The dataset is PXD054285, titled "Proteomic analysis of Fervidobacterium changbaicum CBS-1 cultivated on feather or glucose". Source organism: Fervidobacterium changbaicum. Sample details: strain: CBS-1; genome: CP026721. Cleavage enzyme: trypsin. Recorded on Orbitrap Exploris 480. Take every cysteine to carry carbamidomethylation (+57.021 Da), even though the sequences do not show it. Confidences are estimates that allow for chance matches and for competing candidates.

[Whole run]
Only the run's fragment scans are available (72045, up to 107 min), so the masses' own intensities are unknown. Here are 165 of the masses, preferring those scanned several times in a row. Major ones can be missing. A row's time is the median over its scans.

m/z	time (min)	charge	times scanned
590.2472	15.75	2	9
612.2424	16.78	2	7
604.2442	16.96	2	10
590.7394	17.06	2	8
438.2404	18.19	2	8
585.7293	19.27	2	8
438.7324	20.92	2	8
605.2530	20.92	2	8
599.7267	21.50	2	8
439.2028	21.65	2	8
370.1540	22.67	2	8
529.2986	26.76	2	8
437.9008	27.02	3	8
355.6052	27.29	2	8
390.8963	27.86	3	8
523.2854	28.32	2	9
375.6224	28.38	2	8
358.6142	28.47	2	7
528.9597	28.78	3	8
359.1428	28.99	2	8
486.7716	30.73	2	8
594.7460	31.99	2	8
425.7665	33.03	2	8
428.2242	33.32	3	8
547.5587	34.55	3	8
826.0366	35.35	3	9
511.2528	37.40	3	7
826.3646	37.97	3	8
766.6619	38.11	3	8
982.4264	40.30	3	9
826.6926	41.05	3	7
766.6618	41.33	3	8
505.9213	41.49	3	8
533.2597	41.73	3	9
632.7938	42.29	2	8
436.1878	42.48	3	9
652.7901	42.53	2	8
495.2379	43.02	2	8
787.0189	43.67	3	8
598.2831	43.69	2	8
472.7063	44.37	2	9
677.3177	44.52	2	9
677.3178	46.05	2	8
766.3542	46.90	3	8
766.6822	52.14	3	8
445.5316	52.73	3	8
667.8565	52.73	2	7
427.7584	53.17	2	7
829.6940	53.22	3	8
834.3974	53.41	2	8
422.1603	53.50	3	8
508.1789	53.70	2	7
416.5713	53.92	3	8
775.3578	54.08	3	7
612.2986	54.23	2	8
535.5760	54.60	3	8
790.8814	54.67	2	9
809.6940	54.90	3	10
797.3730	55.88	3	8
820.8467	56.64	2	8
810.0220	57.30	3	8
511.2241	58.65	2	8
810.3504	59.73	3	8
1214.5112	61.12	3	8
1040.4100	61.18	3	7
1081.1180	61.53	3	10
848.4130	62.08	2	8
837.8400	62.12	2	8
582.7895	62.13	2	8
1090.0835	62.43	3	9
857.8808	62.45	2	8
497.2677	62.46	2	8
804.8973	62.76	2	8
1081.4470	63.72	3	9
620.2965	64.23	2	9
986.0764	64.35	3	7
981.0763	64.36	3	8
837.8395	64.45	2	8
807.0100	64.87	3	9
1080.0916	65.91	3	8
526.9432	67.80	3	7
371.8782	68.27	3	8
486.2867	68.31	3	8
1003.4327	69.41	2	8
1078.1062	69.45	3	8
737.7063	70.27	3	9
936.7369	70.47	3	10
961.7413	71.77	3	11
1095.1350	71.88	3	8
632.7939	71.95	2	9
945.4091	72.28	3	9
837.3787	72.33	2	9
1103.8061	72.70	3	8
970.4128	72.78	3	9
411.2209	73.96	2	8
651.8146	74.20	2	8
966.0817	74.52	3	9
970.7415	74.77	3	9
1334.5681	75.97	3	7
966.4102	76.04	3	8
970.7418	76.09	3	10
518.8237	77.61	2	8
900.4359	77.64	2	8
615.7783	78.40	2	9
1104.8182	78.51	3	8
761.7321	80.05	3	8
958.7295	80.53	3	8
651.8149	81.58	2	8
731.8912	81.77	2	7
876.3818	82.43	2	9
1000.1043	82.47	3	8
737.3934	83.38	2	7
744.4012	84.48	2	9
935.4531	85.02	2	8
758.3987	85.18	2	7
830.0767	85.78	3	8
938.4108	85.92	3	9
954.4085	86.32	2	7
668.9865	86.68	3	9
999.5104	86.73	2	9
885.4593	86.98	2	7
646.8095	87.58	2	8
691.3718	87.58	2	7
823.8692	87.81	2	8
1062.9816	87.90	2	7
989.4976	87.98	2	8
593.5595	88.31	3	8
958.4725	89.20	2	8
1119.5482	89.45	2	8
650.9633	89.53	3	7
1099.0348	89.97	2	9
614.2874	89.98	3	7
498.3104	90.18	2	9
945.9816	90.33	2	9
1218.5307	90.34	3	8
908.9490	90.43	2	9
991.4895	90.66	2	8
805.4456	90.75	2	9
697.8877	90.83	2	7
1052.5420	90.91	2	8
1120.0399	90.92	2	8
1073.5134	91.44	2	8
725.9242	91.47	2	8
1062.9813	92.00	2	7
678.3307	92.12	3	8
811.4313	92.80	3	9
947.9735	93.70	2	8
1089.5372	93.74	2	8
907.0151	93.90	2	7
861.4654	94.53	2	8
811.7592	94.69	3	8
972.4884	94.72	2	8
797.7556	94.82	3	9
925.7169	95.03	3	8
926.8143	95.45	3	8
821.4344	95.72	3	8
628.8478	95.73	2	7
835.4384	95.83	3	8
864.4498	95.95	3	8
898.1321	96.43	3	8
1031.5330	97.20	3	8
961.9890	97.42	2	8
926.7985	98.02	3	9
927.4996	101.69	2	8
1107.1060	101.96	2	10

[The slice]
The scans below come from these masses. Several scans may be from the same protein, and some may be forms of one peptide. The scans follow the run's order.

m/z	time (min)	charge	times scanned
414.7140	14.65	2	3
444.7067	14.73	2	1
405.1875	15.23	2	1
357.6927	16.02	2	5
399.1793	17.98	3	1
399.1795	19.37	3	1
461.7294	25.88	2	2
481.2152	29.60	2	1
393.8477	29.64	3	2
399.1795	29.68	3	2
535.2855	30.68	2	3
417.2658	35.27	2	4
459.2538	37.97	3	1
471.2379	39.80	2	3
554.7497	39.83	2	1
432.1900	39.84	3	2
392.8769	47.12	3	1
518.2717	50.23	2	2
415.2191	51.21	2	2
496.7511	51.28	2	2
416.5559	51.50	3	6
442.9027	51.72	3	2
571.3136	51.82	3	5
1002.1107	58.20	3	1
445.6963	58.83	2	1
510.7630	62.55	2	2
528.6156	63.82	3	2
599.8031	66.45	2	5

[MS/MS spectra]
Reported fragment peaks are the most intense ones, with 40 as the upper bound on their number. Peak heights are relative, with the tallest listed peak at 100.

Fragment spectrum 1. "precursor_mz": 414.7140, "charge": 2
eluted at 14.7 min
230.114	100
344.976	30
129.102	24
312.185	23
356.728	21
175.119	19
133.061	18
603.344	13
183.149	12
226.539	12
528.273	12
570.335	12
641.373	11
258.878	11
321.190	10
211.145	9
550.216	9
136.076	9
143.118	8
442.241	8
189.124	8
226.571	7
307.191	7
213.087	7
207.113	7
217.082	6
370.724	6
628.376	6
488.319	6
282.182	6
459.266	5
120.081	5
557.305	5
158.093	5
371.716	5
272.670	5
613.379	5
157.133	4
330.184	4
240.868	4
Proposed peptide: KLGDNPAN
Estimated confidence: possible
What each peak is:
m/z 133.061: y1+
m/z 528.273: b5+
m/z 282.182: b3-NH3+

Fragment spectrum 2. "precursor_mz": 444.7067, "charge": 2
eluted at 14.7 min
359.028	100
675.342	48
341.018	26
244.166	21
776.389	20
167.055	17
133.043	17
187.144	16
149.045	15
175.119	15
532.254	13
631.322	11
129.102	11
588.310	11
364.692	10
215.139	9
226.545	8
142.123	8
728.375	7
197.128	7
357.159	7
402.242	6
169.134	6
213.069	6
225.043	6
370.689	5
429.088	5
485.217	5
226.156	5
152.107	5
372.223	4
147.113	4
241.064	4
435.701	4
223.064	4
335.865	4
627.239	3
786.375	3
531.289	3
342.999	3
Proposed peptide: CPVCGAPK
Estimated confidence: confident
What each peak is:
m/z 147.113: y1+
m/z 244.166: y2+
m/z 372.223: y4+
m/z 532.254: y5+
m/z 631.322: y6+
m/z 728.375: y7+
m/z 364.692: y7++
m/z 357.159: b3+
m/z 129.102: y1-H2O+
m/z 226.156: y2-H2O+
m/z 627.239: b6-H2O+
m/z 133.043: a1+
m/z 435.701: parent-H2O++
m/z 485.217: int PVCGA
Apparently also in the isolation window: LTSGEVQR (2+), giving y1+ 175.119, b2+ 215.139, y4+ 531.289, y5+ 588.310, y6+ 675.342, y7+ 776.389

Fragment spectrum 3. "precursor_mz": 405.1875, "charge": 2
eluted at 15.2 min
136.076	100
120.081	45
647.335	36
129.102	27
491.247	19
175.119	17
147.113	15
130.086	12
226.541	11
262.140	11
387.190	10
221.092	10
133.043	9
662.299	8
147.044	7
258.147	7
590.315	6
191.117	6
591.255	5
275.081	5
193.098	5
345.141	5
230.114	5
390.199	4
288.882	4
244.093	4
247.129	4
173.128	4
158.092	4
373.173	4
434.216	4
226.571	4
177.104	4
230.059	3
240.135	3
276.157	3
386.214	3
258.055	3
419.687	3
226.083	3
Proposed peptide: FADEAEK
Estimated confidence: likely
What each peak is:
m/z 147.113: y1+
m/z 276.157: y2+
m/z 591.255: y5+
m/z 662.299: y6+
m/z 129.102: y1-H2O+
m/z 130.086: y1-NH3+
m/z 258.147: y2-H2O+
m/z 191.117: a2+
m/z 120.081: immonium F

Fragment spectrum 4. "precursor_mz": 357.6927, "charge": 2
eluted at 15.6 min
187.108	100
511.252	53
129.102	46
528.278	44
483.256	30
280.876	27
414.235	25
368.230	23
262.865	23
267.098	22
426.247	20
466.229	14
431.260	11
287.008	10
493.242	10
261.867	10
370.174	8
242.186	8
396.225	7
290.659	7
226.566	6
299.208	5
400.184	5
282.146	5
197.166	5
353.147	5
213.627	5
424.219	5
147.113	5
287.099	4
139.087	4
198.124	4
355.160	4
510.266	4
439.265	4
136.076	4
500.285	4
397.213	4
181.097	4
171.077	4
Proposed peptide: KLGDNPA
Estimated confidence: probable
What each peak is:
m/z 187.108: y2+
m/z 242.186: b2+
m/z 299.208: b3+
m/z 414.235: b4+
m/z 528.278: b5+
m/z 396.225: b4-H2O+
m/z 397.213: b4-NH3+
m/z 510.266: b5-H2O+
m/z 511.252: b5-NH3+
m/z 500.285: a5+
m/z 287.099: int GDN
m/z 400.184: int LGDN

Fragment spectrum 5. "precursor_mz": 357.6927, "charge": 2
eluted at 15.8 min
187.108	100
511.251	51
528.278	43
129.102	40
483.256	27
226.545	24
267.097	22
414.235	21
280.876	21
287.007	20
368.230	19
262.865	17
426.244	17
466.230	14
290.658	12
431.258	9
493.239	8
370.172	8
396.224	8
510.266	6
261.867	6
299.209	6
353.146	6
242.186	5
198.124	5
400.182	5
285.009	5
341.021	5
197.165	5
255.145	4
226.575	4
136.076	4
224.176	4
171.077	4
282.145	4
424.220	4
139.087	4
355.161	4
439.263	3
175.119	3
The same precursor as scan 4 and at about the same time. Shared peaks include scan 4's b2+, b3+, b4+, b5+ and y2+.
Proposed peptide: KLGDNPA
Estimated confidence: probable
What each peak is:
m/z 187.108: y2+
m/z 242.186: b2+
m/z 299.209: b3+
m/z 414.235: b4+
m/z 528.278: b5+
m/z 224.176: b2-H2O+
m/z 396.224: b4-H2O+
m/z 510.266: b5-H2O+
m/z 511.251: b5-NH3+
m/z 400.182: int LGDN

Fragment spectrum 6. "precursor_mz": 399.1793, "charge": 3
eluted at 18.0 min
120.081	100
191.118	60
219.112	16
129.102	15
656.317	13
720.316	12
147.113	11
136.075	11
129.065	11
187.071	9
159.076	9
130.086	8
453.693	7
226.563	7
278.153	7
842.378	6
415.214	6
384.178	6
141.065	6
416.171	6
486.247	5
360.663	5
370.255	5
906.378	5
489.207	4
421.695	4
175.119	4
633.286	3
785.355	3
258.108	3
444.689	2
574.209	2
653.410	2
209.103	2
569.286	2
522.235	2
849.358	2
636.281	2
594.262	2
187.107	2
Proposed peptide: AFAGESM(ox)AHMK
Estimated confidence: confident
What each peak is:
m/z 147.113: y1+
m/z 278.153: y2+
m/z 415.214: y3+
m/z 486.247: y4+
m/z 633.286: y5+
m/z 720.316: y6+
m/z 360.663: y6++
m/z 849.358: y7+
m/z 906.378: y8+
m/z 453.693: y8++
m/z 489.207: y9++
m/z 219.112: b2+
m/z 129.102: y1-H2O+
m/z 130.086: y1-NH3+
m/z 569.286: y5-CH4SO+
m/z 656.317: y6-CH4SO+
m/z 785.355: y7-CH4SO+
m/z 842.378: y8-CH4SO+
m/z 421.695: y8-CH4SO++
m/z 444.689: y8-H2O++
m/z 191.118: a2+
m/z 129.065: int AG
m/z 159.076: int GE-CO
m/z 187.071: int GE
m/z 209.103: int AH
m/z 258.108: int AGE
m/z 120.081: immonium F

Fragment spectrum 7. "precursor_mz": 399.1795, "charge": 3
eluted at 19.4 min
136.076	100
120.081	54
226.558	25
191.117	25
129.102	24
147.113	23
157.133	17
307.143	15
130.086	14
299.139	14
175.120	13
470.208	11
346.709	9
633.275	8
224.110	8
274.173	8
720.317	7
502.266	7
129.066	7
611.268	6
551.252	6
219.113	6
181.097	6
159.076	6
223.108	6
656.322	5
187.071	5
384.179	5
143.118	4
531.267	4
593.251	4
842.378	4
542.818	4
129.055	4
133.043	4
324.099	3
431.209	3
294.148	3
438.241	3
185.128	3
Same precursor as scan 6. A modification may sit on another residue here, which would move the fragments between the two sites. Recurring here: scan 6's b2+, y1+ and y6+.
Proposed peptide: AFAGESMAHM(ox)K
Estimated confidence: likely
What each peak is:
m/z 147.113: y1+
m/z 294.148: y2+
m/z 431.209: y3+
m/z 720.317: y6+
m/z 219.113: b2+
m/z 129.102: y1-H2O+
m/z 130.086: y1-NH3+
m/z 656.322: y6-CH4SO+
m/z 842.378: y8-CH4SO+
m/z 191.117: a2+
m/z 120.081: immonium F

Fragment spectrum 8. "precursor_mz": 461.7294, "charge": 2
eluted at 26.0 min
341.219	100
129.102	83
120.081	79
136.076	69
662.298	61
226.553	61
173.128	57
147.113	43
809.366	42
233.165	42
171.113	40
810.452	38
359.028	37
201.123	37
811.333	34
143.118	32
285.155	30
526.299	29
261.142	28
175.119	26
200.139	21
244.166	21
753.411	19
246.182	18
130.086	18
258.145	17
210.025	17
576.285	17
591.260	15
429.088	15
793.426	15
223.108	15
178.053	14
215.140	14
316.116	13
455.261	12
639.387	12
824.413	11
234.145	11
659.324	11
Proposed peptide: IFADEAEK
Estimated confidence: confident
What each peak is:
m/z 147.113: y1+
m/z 591.260: y5+
m/z 662.298: y6+
m/z 809.366: y7+
m/z 129.102: y1-H2O+
m/z 130.086: y1-NH3+
m/z 258.145: y2-H2O+
m/z 233.165: a2+
m/z 316.116: int ADE
m/z 120.081: immonium F

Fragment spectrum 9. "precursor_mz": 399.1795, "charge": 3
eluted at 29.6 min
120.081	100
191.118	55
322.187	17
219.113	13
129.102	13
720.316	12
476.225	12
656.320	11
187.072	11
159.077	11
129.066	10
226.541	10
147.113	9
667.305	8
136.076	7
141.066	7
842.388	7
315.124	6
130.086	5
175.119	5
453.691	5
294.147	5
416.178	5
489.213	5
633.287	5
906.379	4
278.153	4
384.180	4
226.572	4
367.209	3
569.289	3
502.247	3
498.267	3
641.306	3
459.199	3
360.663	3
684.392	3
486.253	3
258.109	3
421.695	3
Same precursor as scan 6, but 12 min later. Shared peaks include scan 6's y2+, y4+, y5+, y6+, y6++, y8+, y8++ and y9++.
Proposed peptide: AFAGESM(ox)AHMK
Estimated confidence: likely
Other possibilities: AFAGESMAHM(ox)K (unlikely)
What each peak is (first sequence):
m/z 147.113: y1+
m/z 278.153: y2+
m/z 486.253: y4+
m/z 633.287: y5+
m/z 720.316: y6+
m/z 360.663: y6++
m/z 906.379: y8+
m/z 453.691: y8++
m/z 489.213: y9++
m/z 219.113: b2+
m/z 129.102: y1-H2O+
m/z 130.086: y1-NH3+
m/z 569.289: y5-CH4SO+
m/z 656.320: y6-CH4SO+
m/z 416.178: y7-H2O++
m/z 842.388: y8-CH4SO+
m/z 421.695: y8-CH4SO++
m/z 191.118: a2+
m/z 129.066: int AG
m/z 159.077: int GE-CO
m/z 187.072: int GE
m/z 258.109: int AGE
m/z 120.081: immonium F

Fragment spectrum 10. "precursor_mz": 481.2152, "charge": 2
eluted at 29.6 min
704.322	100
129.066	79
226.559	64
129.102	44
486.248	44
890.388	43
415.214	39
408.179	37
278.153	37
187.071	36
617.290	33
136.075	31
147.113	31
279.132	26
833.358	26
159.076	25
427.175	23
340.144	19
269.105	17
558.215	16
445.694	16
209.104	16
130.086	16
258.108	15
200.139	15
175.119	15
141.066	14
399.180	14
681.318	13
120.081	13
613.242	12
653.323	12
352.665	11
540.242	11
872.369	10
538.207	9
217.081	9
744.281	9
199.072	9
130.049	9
Relative to scan 6, this peptide measures about 234.10 Da lighter. The peaks in common include scan 6's y1+, y2+, y3+ and y4+.
Proposed peptide: AGESMAHMK
Estimated confidence: confident
What each peak is:
m/z 147.113: y1+
m/z 278.153: y2+
m/z 415.214: y3+
m/z 486.248: y4+
m/z 617.290: y5+
m/z 704.322: y6+
m/z 352.665: y6++
m/z 833.358: y7+
m/z 890.388: y8+
m/z 445.694: y8++
m/z 129.066: b2+
m/z 258.108: b3+
m/z 129.102: y1-H2O+
m/z 130.086: y1-NH3+
m/z 408.179: y7-H2O++
m/z 872.369: y8-H2O+
m/z 159.076: int GE-CO
m/z 187.071: int GE
m/z 199.072: int ES-H2O
m/z 209.104: int AH
m/z 217.081: int ES
m/z 269.105: int HM
m/z 340.144: int MAH
m/z 427.175: int SMAH

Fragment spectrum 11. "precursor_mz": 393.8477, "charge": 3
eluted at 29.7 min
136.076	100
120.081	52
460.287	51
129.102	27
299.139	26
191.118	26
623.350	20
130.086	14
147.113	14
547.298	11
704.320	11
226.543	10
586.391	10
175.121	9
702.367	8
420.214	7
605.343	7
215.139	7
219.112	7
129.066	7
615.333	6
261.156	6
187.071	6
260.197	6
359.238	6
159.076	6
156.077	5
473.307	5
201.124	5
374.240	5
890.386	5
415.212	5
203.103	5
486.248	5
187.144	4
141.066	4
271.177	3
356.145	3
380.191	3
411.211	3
Against scan 6, this peptide measures about 15.99 Da lighter. The peaks in common include scan 6's b2+, y1+, y3+ and y4+. Shifted by that mass: that scan's y6+ to 704.320, y8+ to 890.386.
Proposed peptide: AFAGESMAHMK
Estimated confidence: probable
What each peak is:
m/z 147.113: y1+
m/z 415.212: y3+
m/z 486.248: y4+
m/z 704.320: y6+
m/z 890.386: y8+
m/z 219.112: b2+
m/z 129.102: y1-H2O+
m/z 130.086: y1-NH3+
m/z 191.118: a2+
m/z 120.081: immonium F

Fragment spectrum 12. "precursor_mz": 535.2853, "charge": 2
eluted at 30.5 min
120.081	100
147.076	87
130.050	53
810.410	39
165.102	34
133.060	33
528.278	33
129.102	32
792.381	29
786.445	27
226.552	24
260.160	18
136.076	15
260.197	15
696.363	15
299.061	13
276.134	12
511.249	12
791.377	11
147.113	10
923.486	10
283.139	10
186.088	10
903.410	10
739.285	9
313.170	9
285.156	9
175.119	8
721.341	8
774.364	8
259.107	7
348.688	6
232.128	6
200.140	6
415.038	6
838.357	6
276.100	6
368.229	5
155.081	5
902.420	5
Proposed peptide: KLGDNPANIQ
Estimated confidence: confident
What each peak is:
m/z 147.076: y1+
m/z 260.160: y2+
m/z 528.278: b5+
m/z 313.170: b6++
m/z 696.363: b7+
m/z 348.688: b7++
m/z 810.410: b8+
m/z 923.486: b9+
m/z 130.050: y1-NH3+
m/z 511.249: b5-NH3+
m/z 283.139: int NPA

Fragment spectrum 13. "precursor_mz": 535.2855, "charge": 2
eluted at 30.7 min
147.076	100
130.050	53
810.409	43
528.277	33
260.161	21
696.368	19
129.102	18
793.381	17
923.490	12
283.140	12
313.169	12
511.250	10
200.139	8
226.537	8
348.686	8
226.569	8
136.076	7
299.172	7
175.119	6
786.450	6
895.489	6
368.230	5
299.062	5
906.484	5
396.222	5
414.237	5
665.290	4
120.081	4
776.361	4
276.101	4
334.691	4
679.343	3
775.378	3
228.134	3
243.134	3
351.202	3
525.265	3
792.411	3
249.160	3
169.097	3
The same precursor as scan 12 and at about the same time. The peaks in common include scan 12's b5+, b6++, b7+, b7++, b8+, b9+, y1+ and y2+.
Proposed peptide: KLGDNPANIQ
Estimated confidence: confident
What each peak is:
m/z 147.076: y1+
m/z 260.161: y2+
m/z 414.237: b4+
m/z 528.277: b5+
m/z 313.169: b6++
m/z 696.368: b7+
m/z 348.686: b7++
m/z 810.409: b8+
m/z 923.490: b9+
m/z 130.050: y1-NH3+
m/z 243.134: y2-NH3+
m/z 525.265: y5-NH3+
m/z 396.222: b4-H2O+
m/z 511.250: b5-NH3+
m/z 679.343: b7-NH3+
m/z 793.381: b8-NH3+
m/z 169.097: int PA
m/z 200.139: int NI-CO
m/z 228.134: int NI
m/z 283.140: int NPA
m/z 299.172: int ANI

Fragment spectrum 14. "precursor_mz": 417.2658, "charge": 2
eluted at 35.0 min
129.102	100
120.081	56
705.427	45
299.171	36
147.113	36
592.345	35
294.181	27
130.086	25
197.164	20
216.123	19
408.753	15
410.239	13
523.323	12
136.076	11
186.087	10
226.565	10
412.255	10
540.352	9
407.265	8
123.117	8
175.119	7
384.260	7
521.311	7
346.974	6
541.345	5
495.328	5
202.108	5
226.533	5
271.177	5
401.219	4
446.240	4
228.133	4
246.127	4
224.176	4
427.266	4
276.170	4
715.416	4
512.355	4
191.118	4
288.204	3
Proposed peptide: KLANLFK
Estimated confidence: confident
What each peak is:
m/z 147.113: y1+
m/z 294.181: y2+
m/z 407.265: y3+
m/z 521.311: y4+
m/z 592.345: y5+
m/z 705.427: y6+
m/z 427.266: b4+
m/z 540.352: b5+
m/z 129.102: y1-H2O+
m/z 130.086: y1-NH3+
m/z 276.170: y2-H2O+
m/z 224.176: b2-H2O+
m/z 410.239: b4-NH3+
m/z 523.323: b5-NH3+
m/z 512.355: a5+
m/z 408.753: parent-NH3++
m/z 186.087: int AN
m/z 228.133: int NL
m/z 299.171: int LAN
m/z 412.255: int LANL
m/z 446.240: int ANLF
m/z 120.081: immonium F

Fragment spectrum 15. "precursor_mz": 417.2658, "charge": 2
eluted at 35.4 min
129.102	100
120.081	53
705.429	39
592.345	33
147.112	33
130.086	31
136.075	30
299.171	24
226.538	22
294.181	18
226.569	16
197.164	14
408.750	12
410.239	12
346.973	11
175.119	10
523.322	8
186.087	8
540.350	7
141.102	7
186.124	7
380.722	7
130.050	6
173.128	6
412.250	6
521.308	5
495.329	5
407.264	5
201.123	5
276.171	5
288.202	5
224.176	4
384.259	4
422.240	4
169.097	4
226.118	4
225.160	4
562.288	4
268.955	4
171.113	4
The same precursor as scan 14 and at about the same time. Shared peaks include scan 14's b5+, y1+, y2+, y3+, y4+, y5+ and y6+.
Proposed peptide: KLANLFK
Estimated confidence: confident
What each peak is:
m/z 147.112: y1+
m/z 294.181: y2+
m/z 407.264: y3+
m/z 521.308: y4+
m/z 592.345: y5+
m/z 705.429: y6+
m/z 540.350: b5+
m/z 129.102: y1-H2O+
m/z 130.086: y1-NH3+
m/z 276.171: y2-H2O+
m/z 224.176: b2-H2O+
m/z 225.160: b2-NH3+
m/z 410.239: b4-NH3+
m/z 523.322: b5-NH3+
m/z 408.750: parent-NH3++
m/z 186.087: int AN
m/z 299.171: int LAN
m/z 120.081: immonium F

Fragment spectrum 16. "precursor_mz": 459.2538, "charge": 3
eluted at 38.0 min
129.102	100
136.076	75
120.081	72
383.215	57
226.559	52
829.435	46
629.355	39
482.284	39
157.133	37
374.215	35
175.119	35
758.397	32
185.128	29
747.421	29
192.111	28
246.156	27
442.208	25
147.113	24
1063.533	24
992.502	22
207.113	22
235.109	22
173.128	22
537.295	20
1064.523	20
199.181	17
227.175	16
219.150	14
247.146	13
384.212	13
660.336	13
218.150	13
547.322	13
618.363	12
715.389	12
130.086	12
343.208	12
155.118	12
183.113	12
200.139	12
Proposed peptide: KAIAYAEFVHAR
Estimated confidence: confident
What each peak is:
m/z 175.119: y1+
m/z 246.156: y2+
m/z 383.215: y3+
m/z 192.111: y3++
m/z 482.284: y4+
m/z 629.355: y5+
m/z 758.397: y6+
m/z 829.435: y7+
m/z 992.502: y8+
m/z 1063.533: y9+
m/z 200.139: b2+
m/z 547.322: b5+
m/z 618.363: b6+
m/z 183.113: b2-NH3+
m/z 157.133: int AI-CO
m/z 185.128: int AI
m/z 207.113: int AY-CO
m/z 219.150: int FV-CO
m/z 235.109: int AY
m/z 247.146: int FV
m/z 120.081: immonium F
m/z 136.076: immonium Y

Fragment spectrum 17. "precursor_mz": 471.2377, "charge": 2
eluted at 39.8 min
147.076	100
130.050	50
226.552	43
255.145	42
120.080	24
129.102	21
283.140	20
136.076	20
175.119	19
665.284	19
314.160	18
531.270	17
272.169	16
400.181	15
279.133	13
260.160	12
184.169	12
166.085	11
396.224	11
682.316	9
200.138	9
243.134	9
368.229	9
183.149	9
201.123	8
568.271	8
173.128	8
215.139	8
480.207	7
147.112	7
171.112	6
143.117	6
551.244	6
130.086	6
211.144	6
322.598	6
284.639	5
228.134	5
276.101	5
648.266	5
Against scan 12, this peptide measures about 128.10 Da lighter. Recurring here: scan 12's y1+ and y2+. Moved by the same mass: scan 12's b5+ to 400.181 (b4+ here), b7+ to 568.271 (b6+ here), b8+ to 682.316 (b7+ here).
Proposed peptide: LGDNPANIQ
Estimated confidence: confident
What each peak is:
m/z 147.076: y1+
m/z 260.160: y2+
m/z 171.112: b2+
m/z 400.181: b4+
m/z 568.271: b6+
m/z 682.316: b7+
m/z 130.050: y1-NH3+
m/z 243.134: y2-NH3+
m/z 480.207: b5-NH3+
m/z 551.244: b6-NH3+
m/z 665.284: b7-NH3+
m/z 143.117: a2+
m/z 283.140: int NPA
m/z 396.224: int PANI

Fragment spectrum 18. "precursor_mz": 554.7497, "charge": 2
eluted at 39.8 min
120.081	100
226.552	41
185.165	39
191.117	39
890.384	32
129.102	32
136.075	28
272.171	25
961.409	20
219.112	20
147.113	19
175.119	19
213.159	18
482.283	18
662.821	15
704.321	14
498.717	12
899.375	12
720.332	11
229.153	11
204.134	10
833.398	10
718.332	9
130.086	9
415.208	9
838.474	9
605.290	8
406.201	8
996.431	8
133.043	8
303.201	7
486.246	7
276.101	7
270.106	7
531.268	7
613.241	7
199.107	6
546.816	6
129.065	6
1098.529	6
Compared with scan 11, the neutral mass is about 71.04 Da lighter. Shared peaks include scan 11's y1+, y3+, y4+, y6+ and y8+.
Proposed peptide: FAGESMAHMK
Estimated confidence: confident
What each peak is:
m/z 147.113: y1+
m/z 415.208: y3+
m/z 486.246: y4+
m/z 704.321: y6+
m/z 890.384: y8+
m/z 219.112: b2+
m/z 129.102: y1-H2O+
m/z 130.086: y1-NH3+
m/z 191.117: a2+
m/z 120.081: immonium F

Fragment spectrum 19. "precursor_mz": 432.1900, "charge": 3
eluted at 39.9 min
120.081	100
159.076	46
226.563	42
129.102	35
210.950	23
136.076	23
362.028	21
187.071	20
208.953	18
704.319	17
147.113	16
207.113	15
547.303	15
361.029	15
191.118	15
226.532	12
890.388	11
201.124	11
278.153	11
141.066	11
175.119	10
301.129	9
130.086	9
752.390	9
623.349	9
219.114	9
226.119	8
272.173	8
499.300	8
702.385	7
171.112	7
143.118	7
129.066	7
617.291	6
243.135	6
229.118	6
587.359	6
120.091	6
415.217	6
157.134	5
Relative to scan 11, the neutral mass is about 115.03 Da heavier. Shared peaks include scan 11's y1+, y3+, y6+ and y8+.
Proposed peptide: DAFAGESMAHMK
Estimated confidence: confident
What each peak is:
m/z 147.113: y1+
m/z 278.153: y2+
m/z 415.217: y3+
m/z 617.291: y5+
m/z 704.319: y6+
m/z 890.388: y8+
m/z 187.071: b2+
m/z 129.102: y1-H2O+
m/z 130.086: y1-NH3+
m/z 159.076: a2+
m/z 120.081: immonium F

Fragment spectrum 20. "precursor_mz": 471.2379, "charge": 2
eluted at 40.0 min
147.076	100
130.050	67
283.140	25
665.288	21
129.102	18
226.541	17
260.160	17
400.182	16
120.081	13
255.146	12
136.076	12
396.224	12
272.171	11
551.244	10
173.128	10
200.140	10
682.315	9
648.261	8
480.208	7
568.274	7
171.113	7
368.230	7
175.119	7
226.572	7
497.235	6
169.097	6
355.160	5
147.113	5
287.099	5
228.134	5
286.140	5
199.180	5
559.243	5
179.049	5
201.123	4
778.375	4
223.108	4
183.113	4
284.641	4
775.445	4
The same precursor as scan 17 and at about the same time. Recurring here: scan 17's b2+, b4+, b6+, b7+, y1+ and y2+.
Proposed peptide: LGDNPANIQ
Estimated confidence: confident
What each peak is:
m/z 147.076: y1+
m/z 260.160: y2+
m/z 171.113: b2+
m/z 286.140: b3+
m/z 400.182: b4+
m/z 497.235: b5+
m/z 568.274: b6+
m/z 682.315: b7+
m/z 130.050: y1-NH3+
m/z 480.208: b5-NH3+
m/z 551.244: b6-NH3+
m/z 665.288: b7-NH3+
m/z 778.375: b8-NH3+
m/z 169.097: int PA
m/z 200.140: int NI-CO
m/z 228.134: int NI
m/z 283.140: int NPA
m/z 287.099: int GDN
m/z 396.224: int PANI

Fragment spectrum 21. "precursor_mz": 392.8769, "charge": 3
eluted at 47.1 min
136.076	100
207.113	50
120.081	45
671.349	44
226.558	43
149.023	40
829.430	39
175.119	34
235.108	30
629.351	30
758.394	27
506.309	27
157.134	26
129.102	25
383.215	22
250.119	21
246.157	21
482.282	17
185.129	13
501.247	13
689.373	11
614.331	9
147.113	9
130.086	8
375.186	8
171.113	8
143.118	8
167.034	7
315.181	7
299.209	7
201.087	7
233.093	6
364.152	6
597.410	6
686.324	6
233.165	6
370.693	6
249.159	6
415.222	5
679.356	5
Compared with scan 16, this peptide measures about 199.13 Da lighter. Recurring here: that scan's y1+, y2+, y3+, y4+, y5+, y6+ and y7+.
Proposed peptide: IAYAEFVHAR
Estimated confidence: confident
What each peak is:
m/z 175.119: y1+
m/z 246.157: y2+
m/z 383.215: y3+
m/z 482.282: y4+
m/z 629.351: y5+
m/z 315.181: y5++
m/z 758.394: y6+
m/z 829.430: y7+
m/z 415.222: y7++
m/z 185.129: b2+
m/z 370.693: y6-H2O++
m/z 157.134: a2+
m/z 201.087: int AE
m/z 207.113: int AY-CO
m/z 235.108: int AY
m/z 364.152: int YAE
m/z 120.081: immonium F
m/z 136.076: immonium Y

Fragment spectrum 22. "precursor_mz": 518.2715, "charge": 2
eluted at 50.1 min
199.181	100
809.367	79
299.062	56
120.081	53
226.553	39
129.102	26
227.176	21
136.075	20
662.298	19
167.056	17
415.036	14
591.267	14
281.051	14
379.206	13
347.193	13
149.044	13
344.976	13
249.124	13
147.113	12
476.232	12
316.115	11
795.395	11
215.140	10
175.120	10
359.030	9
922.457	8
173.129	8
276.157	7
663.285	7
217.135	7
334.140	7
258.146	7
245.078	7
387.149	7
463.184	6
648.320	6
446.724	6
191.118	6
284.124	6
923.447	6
Compared with scan 8, the neutral mass is about 113.08 Da heavier. Shared peaks include that scan's y1+, y5+, y6+ and y7+.
Proposed peptide: LIFADEAEK
Estimated confidence: confident
What each peak is:
m/z 147.113: y1+
m/z 276.157: y2+
m/z 347.193: y3+
m/z 476.232: y4+
m/z 591.267: y5+
m/z 662.298: y6+
m/z 809.367: y7+
m/z 922.457: y8+
m/z 227.176: b2+
m/z 129.102: y1-H2O+
m/z 258.146: y2-H2O+
m/z 199.181: a2+
m/z 245.078: int DE
m/z 316.115: int ADE
m/z 334.140: int FAD
m/z 387.149: int ADEA
m/z 463.184: int FADE
m/z 120.081: immonium F

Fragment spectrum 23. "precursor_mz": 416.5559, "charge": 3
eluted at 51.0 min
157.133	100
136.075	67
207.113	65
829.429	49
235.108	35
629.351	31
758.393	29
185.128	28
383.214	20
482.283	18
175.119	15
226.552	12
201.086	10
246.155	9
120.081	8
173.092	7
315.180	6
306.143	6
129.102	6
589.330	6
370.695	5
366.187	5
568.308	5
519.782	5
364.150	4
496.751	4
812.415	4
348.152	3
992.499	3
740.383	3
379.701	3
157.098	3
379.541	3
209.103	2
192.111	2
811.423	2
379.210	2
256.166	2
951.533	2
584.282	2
Against scan 21, this peptide measures about 71.04 Da heavier. The peaks in common include that scan's y1+, y2+, y3+, y4+, y5+, y5++, y6+ and y7+. Moved by the same mass: scan 21's b2+ to 256.166 (b3+ here).
Proposed peptide: AIAYAEFVHAR
Estimated confidence: confident
What each peak is:
m/z 175.119: y1+
m/z 246.155: y2+
m/z 383.214: y3+
m/z 192.111: y3++
m/z 482.283: y4+
m/z 629.351: y5+
m/z 315.180: y5++
m/z 758.393: y6+
m/z 379.701: y6++
m/z 829.429: y7+
m/z 992.499: y8+
m/z 496.751: y8++
m/z 185.128: b2+
m/z 256.166: b3+
m/z 366.187: y3-NH3+
m/z 740.383: y6-H2O+
m/z 370.695: y6-H2O++
m/z 811.423: y7-H2O+
m/z 157.133: a2+
m/z 173.092: int AE-CO
m/z 201.086: int AE
m/z 207.113: int AY-CO
m/z 209.103: int HA
m/z 235.108: int AY
m/z 306.143: int AYA
m/z 348.152: int AEF
m/z 364.150: int YAE
m/z 120.081: immonium F
m/z 136.075: immonium Y

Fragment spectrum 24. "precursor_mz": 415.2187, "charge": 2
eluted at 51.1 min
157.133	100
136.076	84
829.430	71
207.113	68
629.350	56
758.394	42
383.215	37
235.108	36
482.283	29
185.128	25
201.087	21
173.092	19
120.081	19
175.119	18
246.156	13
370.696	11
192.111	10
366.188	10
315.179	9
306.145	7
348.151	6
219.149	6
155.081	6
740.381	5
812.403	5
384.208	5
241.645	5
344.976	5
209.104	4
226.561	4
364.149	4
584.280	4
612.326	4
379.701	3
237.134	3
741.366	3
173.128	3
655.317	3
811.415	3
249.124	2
Against scan 21, the neutral mass is about 347.19 Da lighter. Shared peaks include scan 21's y1+, y2+, y3+, y4+, y5+, y5++ and y6+.
Proposed peptide: AEFVHAR
Estimated confidence: confident
What each peak is:
m/z 175.119: y1+
m/z 246.156: y2+
m/z 383.215: y3+
m/z 482.283: y4+
m/z 241.645: y4++
m/z 629.350: y5+
m/z 315.179: y5++
m/z 758.394: y6+
m/z 379.701: y6++
m/z 201.087: b2+
m/z 584.280: b5+
m/z 655.317: b6+
m/z 366.188: y3-NH3+
m/z 612.326: y5-NH3+
m/z 740.381: y6-H2O+
m/z 741.366: y6-NH3+
m/z 370.696: y6-H2O++
m/z 173.092: a2+
m/z 829.430: parent+
m/z 209.104: int HA
m/z 237.134: int VH
m/z 120.081: immonium F

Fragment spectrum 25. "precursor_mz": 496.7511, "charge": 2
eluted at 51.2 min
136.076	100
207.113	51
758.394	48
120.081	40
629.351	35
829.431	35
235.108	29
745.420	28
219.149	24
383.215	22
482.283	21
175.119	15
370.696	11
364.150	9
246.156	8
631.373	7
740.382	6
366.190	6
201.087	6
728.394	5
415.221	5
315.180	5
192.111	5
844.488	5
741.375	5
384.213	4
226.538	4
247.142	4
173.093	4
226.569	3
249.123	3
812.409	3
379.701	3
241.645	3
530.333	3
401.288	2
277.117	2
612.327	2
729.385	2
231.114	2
Relative to scan 24, this peptide measures about 163.06 Da heavier. Recurring here: that scan's y2+, y3+, y4+, y4++, y5+, y5++, y6+ and y6++. Shifted by that mass: that scan's b2+ to 364.150 (b3+ here).
Proposed peptide: YAEFVHAR
Estimated confidence: confident
What each peak is:
m/z 175.119: y1+
m/z 246.156: y2+
m/z 383.215: y3+
m/z 482.283: y4+
m/z 241.645: y4++
m/z 629.351: y5+
m/z 315.180: y5++
m/z 758.394: y6+
m/z 379.701: y6++
m/z 829.431: y7+
m/z 415.221: y7++
m/z 235.108: b2+
m/z 364.150: b3+
m/z 366.190: y3-NH3+
m/z 612.327: y5-NH3+
m/z 740.382: y6-H2O+
m/z 741.375: y6-NH3+
m/z 370.696: y6-H2O++
m/z 812.409: y7-NH3+
m/z 207.113: a2+
m/z 173.093: int AE-CO
m/z 201.087: int AE
m/z 219.149: int FV-CO
m/z 247.142: int FV
m/z 249.123: int EF-CO
m/z 277.117: int EF
m/z 120.081: immonium F
m/z 136.076: immonium Y

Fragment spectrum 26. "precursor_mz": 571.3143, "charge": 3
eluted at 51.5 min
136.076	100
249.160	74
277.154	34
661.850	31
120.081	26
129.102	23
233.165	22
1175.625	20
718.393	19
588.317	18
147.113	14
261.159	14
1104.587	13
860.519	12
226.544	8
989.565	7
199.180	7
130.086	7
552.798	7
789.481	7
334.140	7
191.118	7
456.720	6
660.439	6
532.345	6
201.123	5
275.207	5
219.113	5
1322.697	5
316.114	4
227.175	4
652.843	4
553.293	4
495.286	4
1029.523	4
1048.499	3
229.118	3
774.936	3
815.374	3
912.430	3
Proposed peptide: YLIFADEAEKSGLKK
Estimated confidence: confident
What each peak is:
m/z 147.113: y1+
m/z 275.207: y2+
m/z 532.345: y5+
m/z 660.439: y6+
m/z 789.481: y7+
m/z 860.519: y8+
m/z 989.565: y9+
m/z 495.286: y9++
m/z 1104.587: y10+
m/z 552.798: y10++
m/z 1175.625: y11+
m/z 588.317: y11++
m/z 1322.697: y12+
m/z 661.850: y12++
m/z 718.393: y13++
m/z 774.936: y14++
m/z 277.154: b2+
m/z 129.102: y1-H2O+
m/z 130.086: y1-NH3+
m/z 652.843: y12-H2O++
m/z 249.160: a2+
m/z 191.118: int FA-CO
m/z 199.180: int LI-CO
m/z 219.113: int FA
m/z 227.175: int LI
m/z 233.165: int IF-CO
m/z 261.159: int IF
m/z 316.114: int ADE
m/z 334.140: int FAD
m/z 120.081: immonium F
m/z 136.076: immonium Y

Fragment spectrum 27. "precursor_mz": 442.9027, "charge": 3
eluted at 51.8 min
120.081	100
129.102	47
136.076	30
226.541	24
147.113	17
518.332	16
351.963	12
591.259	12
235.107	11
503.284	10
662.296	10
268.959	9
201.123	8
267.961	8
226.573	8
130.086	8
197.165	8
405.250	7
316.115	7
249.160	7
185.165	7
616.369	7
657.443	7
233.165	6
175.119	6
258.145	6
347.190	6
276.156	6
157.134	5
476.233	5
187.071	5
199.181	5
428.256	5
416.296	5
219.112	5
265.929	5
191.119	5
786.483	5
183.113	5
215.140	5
Compared with scan 22, this peptide measures about 291.16 Da heavier. Recurring here: that scan's y1+, y2+, y3+, y4+, y5+ and y6+. Shifted by that mass: scan 22's b2+ to 518.332 (b4+ here).
Proposed peptide: KYLIFADEAEK
Estimated confidence: confident
What each peak is:
m/z 147.113: y1+
m/z 276.156: y2+
m/z 347.190: y3+
m/z 476.233: y4+
m/z 591.259: y5+
m/z 662.296: y6+
m/z 405.250: b3+
m/z 518.332: b4+
m/z 129.102: y1-H2O+
m/z 130.086: y1-NH3+
m/z 258.145: y2-H2O+
m/z 187.071: int AD
m/z 219.112: int FA
m/z 316.115: int ADE
m/z 120.081: immonium F
m/z 136.076: immonium Y

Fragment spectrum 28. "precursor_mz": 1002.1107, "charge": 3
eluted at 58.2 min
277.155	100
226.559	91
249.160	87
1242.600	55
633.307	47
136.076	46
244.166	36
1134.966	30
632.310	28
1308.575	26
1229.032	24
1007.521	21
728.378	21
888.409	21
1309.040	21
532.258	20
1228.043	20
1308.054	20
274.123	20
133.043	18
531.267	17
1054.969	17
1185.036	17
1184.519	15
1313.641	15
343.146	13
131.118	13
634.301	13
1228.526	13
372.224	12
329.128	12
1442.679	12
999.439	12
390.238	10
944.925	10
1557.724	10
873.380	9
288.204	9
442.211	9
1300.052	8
Relative to scan 2, this peptide measures about 2115.91 Da heavier. Recurring here: that scan's y2+, y4+, y5+ and y7+.
Proposed peptide: IYICSVCGYTTEDEAPEKCPVCGAPK
Estimated confidence: confident
What each peak is:
m/z 244.166: y2+
m/z 372.224: y4+
m/z 532.258: y5+
m/z 728.378: y7+
m/z 888.409: y8+
m/z 1242.600: y11+
m/z 1313.641: y12+
m/z 1442.679: y13+
m/z 1557.724: y14+
m/z 944.925: y17++
m/z 1054.969: y19++
m/z 1184.519: y21++
m/z 1228.043: y22++
m/z 1308.054: y23++
m/z 277.155: b2+
m/z 390.238: b3+
m/z 1228.526: b21-NH3++
m/z 249.160: a2+
m/z 274.123: int IC
m/z 133.043: immonium C(cam)
m/z 136.076: immonium Y
m/z 1229.032: b21-NH3++ isotope

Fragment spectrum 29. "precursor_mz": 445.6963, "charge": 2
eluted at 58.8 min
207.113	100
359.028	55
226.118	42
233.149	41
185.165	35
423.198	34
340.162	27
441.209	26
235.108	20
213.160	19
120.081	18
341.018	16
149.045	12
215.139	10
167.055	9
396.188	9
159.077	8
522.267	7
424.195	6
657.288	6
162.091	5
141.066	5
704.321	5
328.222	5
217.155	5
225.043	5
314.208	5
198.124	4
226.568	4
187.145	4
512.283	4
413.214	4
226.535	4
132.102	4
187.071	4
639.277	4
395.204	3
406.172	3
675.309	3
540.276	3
Proposed peptide: unidentified

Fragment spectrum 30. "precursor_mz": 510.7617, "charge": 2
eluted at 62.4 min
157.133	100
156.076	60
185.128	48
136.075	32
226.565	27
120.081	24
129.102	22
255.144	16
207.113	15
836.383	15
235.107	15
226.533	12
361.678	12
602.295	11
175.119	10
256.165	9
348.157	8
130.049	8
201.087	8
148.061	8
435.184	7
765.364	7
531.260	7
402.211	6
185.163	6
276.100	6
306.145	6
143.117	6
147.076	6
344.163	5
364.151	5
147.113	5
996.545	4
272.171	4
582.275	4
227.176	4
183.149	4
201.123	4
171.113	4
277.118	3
Against scan 23, this peptide measures about 227.14 Da lighter. Recurring here: scan 23's b2+ and b3+. Moved by the same mass: scan 23's y3+ to 156.076 (y1+ here), y4+ to 255.144 (y2+ here), y5+ to 402.211 (y3+ here), y6+ to 531.260 (y4+ here), y7+ to 602.295 (y5+ here).
Proposed peptide: AIAYAEFVH
Estimated confidence: confident
What each peak is:
m/z 156.076: y1+
m/z 255.144: y2+
m/z 402.211: y3+
m/z 531.260: y4+
m/z 602.295: y5+
m/z 765.364: y6+
m/z 836.383: y7+
m/z 185.128: b2+
m/z 256.165: b3+
m/z 157.133: a2+
m/z 201.087: int AE
m/z 207.113: int AY-CO
m/z 235.107: int AY
m/z 277.118: int EF
m/z 306.145: int AYA
m/z 348.157: int AEF
m/z 364.151: int YAE
m/z 435.184: int AYAE
m/z 120.081: immonium F
m/z 136.075: immonium Y

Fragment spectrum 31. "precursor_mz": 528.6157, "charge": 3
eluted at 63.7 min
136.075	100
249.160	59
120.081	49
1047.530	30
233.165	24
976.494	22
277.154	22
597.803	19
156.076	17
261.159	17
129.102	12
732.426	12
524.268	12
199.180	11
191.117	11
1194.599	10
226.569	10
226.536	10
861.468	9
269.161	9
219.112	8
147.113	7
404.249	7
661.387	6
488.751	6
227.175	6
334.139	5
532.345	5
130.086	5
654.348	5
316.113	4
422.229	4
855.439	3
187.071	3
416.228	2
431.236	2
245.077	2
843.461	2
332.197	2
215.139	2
Relative to scan 26, this peptide measures about 128.10 Da lighter. Shared peaks include that scan's b2+ and y1+. Shifted by that mass: that scan's y5+ to 404.249 (y4+ here), y6+ to 532.345 (y5+ here), y7+ to 661.387 (y6+ here), y8+ to 732.426 (y7+ here), y9+ to 861.468 (y8+ here).
Proposed peptide: YLIFADEAEKSGLK
Estimated confidence: confident
What each peak is:
m/z 147.113: y1+
m/z 404.249: y4+
m/z 532.345: y5+
m/z 661.387: y6+
m/z 732.426: y7+
m/z 861.468: y8+
m/z 431.236: y8++
m/z 976.494: y9+
m/z 488.751: y9++
m/z 1047.530: y10+
m/z 524.268: y10++
m/z 1194.599: y11+
m/z 597.803: y11++
m/z 654.348: y12++
m/z 277.154: b2+
m/z 129.102: y1-H2O+
m/z 130.086: y1-NH3+
m/z 843.461: y8-H2O+
m/z 422.229: y8-H2O++
m/z 249.160: a2+
m/z 187.071: int AD
m/z 191.117: int FA-CO
m/z 199.180: int LI-CO
m/z 219.112: int FA
m/z 227.175: int LI
m/z 233.165: int IF-CO
m/z 245.077: int DE
m/z 261.159: int IF
m/z 316.113: int ADE
m/z 332.197: int IFA
m/z 334.139: int FAD
m/z 120.081: immonium F
m/z 136.075: immonium Y

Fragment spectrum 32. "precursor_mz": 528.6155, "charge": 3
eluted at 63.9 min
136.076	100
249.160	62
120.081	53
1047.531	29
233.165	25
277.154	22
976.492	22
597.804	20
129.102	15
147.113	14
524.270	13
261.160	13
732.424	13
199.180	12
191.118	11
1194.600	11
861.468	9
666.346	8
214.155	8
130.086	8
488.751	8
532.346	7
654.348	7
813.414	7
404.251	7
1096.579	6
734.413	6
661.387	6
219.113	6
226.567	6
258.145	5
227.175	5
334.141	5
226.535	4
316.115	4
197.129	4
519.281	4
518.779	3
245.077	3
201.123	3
The same precursor as scan 31 and at about the same time. Recurring here: scan 31's y8+, y9+, y9++, y10+, y10++, y11+, y11++ and y12++.
Proposed peptide: YLIFADEAEKSGLK
Estimated confidence: confident
What each peak is:
m/z 147.113: y1+
m/z 404.251: y4+
m/z 532.346: y5+
m/z 661.387: y6+
m/z 732.424: y7+
m/z 861.468: y8+
m/z 976.492: y9+
m/z 488.751: y9++
m/z 1047.531: y10+
m/z 524.270: y10++
m/z 1194.600: y11+
m/z 597.804: y11++
m/z 654.348: y12++
m/z 277.154: b2+
m/z 129.102: y1-H2O+
m/z 130.086: y1-NH3+
m/z 249.160: a2+
m/z 191.118: int FA-CO
m/z 199.180: int LI-CO
m/z 219.113: int FA
m/z 227.175: int LI
m/z 233.165: int IF-CO
m/z 245.077: int DE
m/z 258.145: int EK
m/z 261.160: int IF
m/z 316.115: int ADE
m/z 334.141: int FAD
m/z 120.081: immonium F
m/z 136.076: immonium Y

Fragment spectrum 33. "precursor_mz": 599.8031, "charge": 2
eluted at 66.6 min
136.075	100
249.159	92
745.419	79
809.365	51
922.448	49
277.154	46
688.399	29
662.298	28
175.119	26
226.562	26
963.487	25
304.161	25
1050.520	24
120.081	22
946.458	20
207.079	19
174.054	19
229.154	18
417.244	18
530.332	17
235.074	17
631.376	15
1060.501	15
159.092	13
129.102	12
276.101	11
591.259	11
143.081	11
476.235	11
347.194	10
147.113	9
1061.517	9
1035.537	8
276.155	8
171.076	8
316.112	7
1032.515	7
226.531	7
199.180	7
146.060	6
Compared with scan 27, the neutral mass is about 128.09 Da lighter. The peaks in common include scan 27's y1+, y2+, y3+, y4+, y5+ and y6+. Shifted by that mass: that scan's b3+ to 277.154 (b2+ here).
Proposed peptide: YLIFADEAEK
Estimated confidence: confident
What each peak is:
m/z 147.113: y1+
m/z 276.155: y2+
m/z 347.194: y3+
m/z 476.235: y4+
m/z 591.259: y5+
m/z 662.298: y6+
m/z 809.365: y7+
m/z 922.448: y8+
m/z 1035.537: y9+
m/z 277.154: b2+
m/z 129.102: y1-H2O+
m/z 249.159: a2+
m/z 316.112: int ADE
m/z 120.081: immonium F
m/z 136.075: immonium Y

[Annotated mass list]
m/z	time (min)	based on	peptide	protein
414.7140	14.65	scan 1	KLGDNPAN (uncertain)	Rubrerythrin (A0ABX5QPG5), if the peptide is right
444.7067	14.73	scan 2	CPVCGAPK	Rubrerythrin (A0ABX5QPG5)
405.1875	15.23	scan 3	FADEAEK (uncertain)	Rubrerythrin (A0ABX5QPG5), if the peptide is right
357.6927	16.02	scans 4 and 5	KLGDNPA	Rubrerythrin (A0ABX5QPG5)
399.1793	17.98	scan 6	AFAGESM(ox)AHMK	Rubrerythrin (A0ABX5QPG5)
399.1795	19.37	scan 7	AFAGESMAHM(ox)K (uncertain)	Rubrerythrin (A0ABX5QPG5), if the peptide is right
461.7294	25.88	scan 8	IFADEAEK	Rubrerythrin (A0ABX5QPG5)
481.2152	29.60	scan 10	AGESMAHMK	Rubrerythrin (A0ABX5QPG5)
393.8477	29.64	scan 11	AFAGESMAHMK	Rubrerythrin (A0ABX5QPG5)
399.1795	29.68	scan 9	AFAGESM(ox)AHMK (site uncertain)	Rubrerythrin (A0ABX5QPG5)
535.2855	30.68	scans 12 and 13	KLGDNPANIQ	Rubrerythrin (A0ABX5QPG5)
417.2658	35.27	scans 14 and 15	KLANLFK	Rubrerythrin (A0ABX5QPG5)
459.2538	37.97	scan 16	KAIAYAEFVHAR	Rubrerythrin (A0ABX5QPG5)
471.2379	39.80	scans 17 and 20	LGDNPANIQ	Rubrerythrin (A0ABX5QPG5)
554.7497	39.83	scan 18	FAGESMAHMK	Rubrerythrin (A0ABX5QPG5)
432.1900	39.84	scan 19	DAFAGESMAHMK	Rubrerythrin (A0ABX5QPG5)
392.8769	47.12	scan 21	IAYAEFVHAR	Rubrerythrin (A0ABX5QPG5)
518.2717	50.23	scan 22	LIFADEAEK	Rubrerythrin (A0ABX5QPG5)
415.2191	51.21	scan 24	AEFVHAR	Rubrerythrin (A0ABX5QPG5)
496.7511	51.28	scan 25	YAEFVHAR	Rubrerythrin (A0ABX5QPG5)
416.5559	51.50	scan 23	AIAYAEFVHAR	Rubrerythrin (A0ABX5QPG5)
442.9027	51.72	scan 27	KYLIFADEAEK	Rubrerythrin (A0ABX5QPG5)
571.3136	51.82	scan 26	YLIFADEAEKSGLKK	Rubrerythrin (A0ABX5QPG5)
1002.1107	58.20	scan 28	IYICSVCGYTTEDEAPEKCPVCGAPK	Rubrerythrin (A0ABX5QPG5)
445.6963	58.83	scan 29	unknown	-
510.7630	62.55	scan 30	AIAYAEFVH	Rubrerythrin (A0ABX5QPG5)
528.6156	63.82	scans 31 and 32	YLIFADEAEKSGLK	Rubrerythrin (A0ABX5QPG5)
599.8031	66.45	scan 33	YLIFADEAEK	Rubrerythrin (A0ABX5QPG5)

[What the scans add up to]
- Scans 2, 4, 5, 6, 8, 9, 10, 11, 12, 13, 14, 15, 16, 17, 18, 19, 20, 21, 22, 23, 24, 25, 26, 27, 28, 30, 31, 32 and 33: 22 peptides of Rubrerythrin (CBS1_00155, A0ABX5QPG5). These scans cover residues 11-54, 62-71 and 136-161 of its 167 residues. Scans 1, 3 and 7 may belong here too.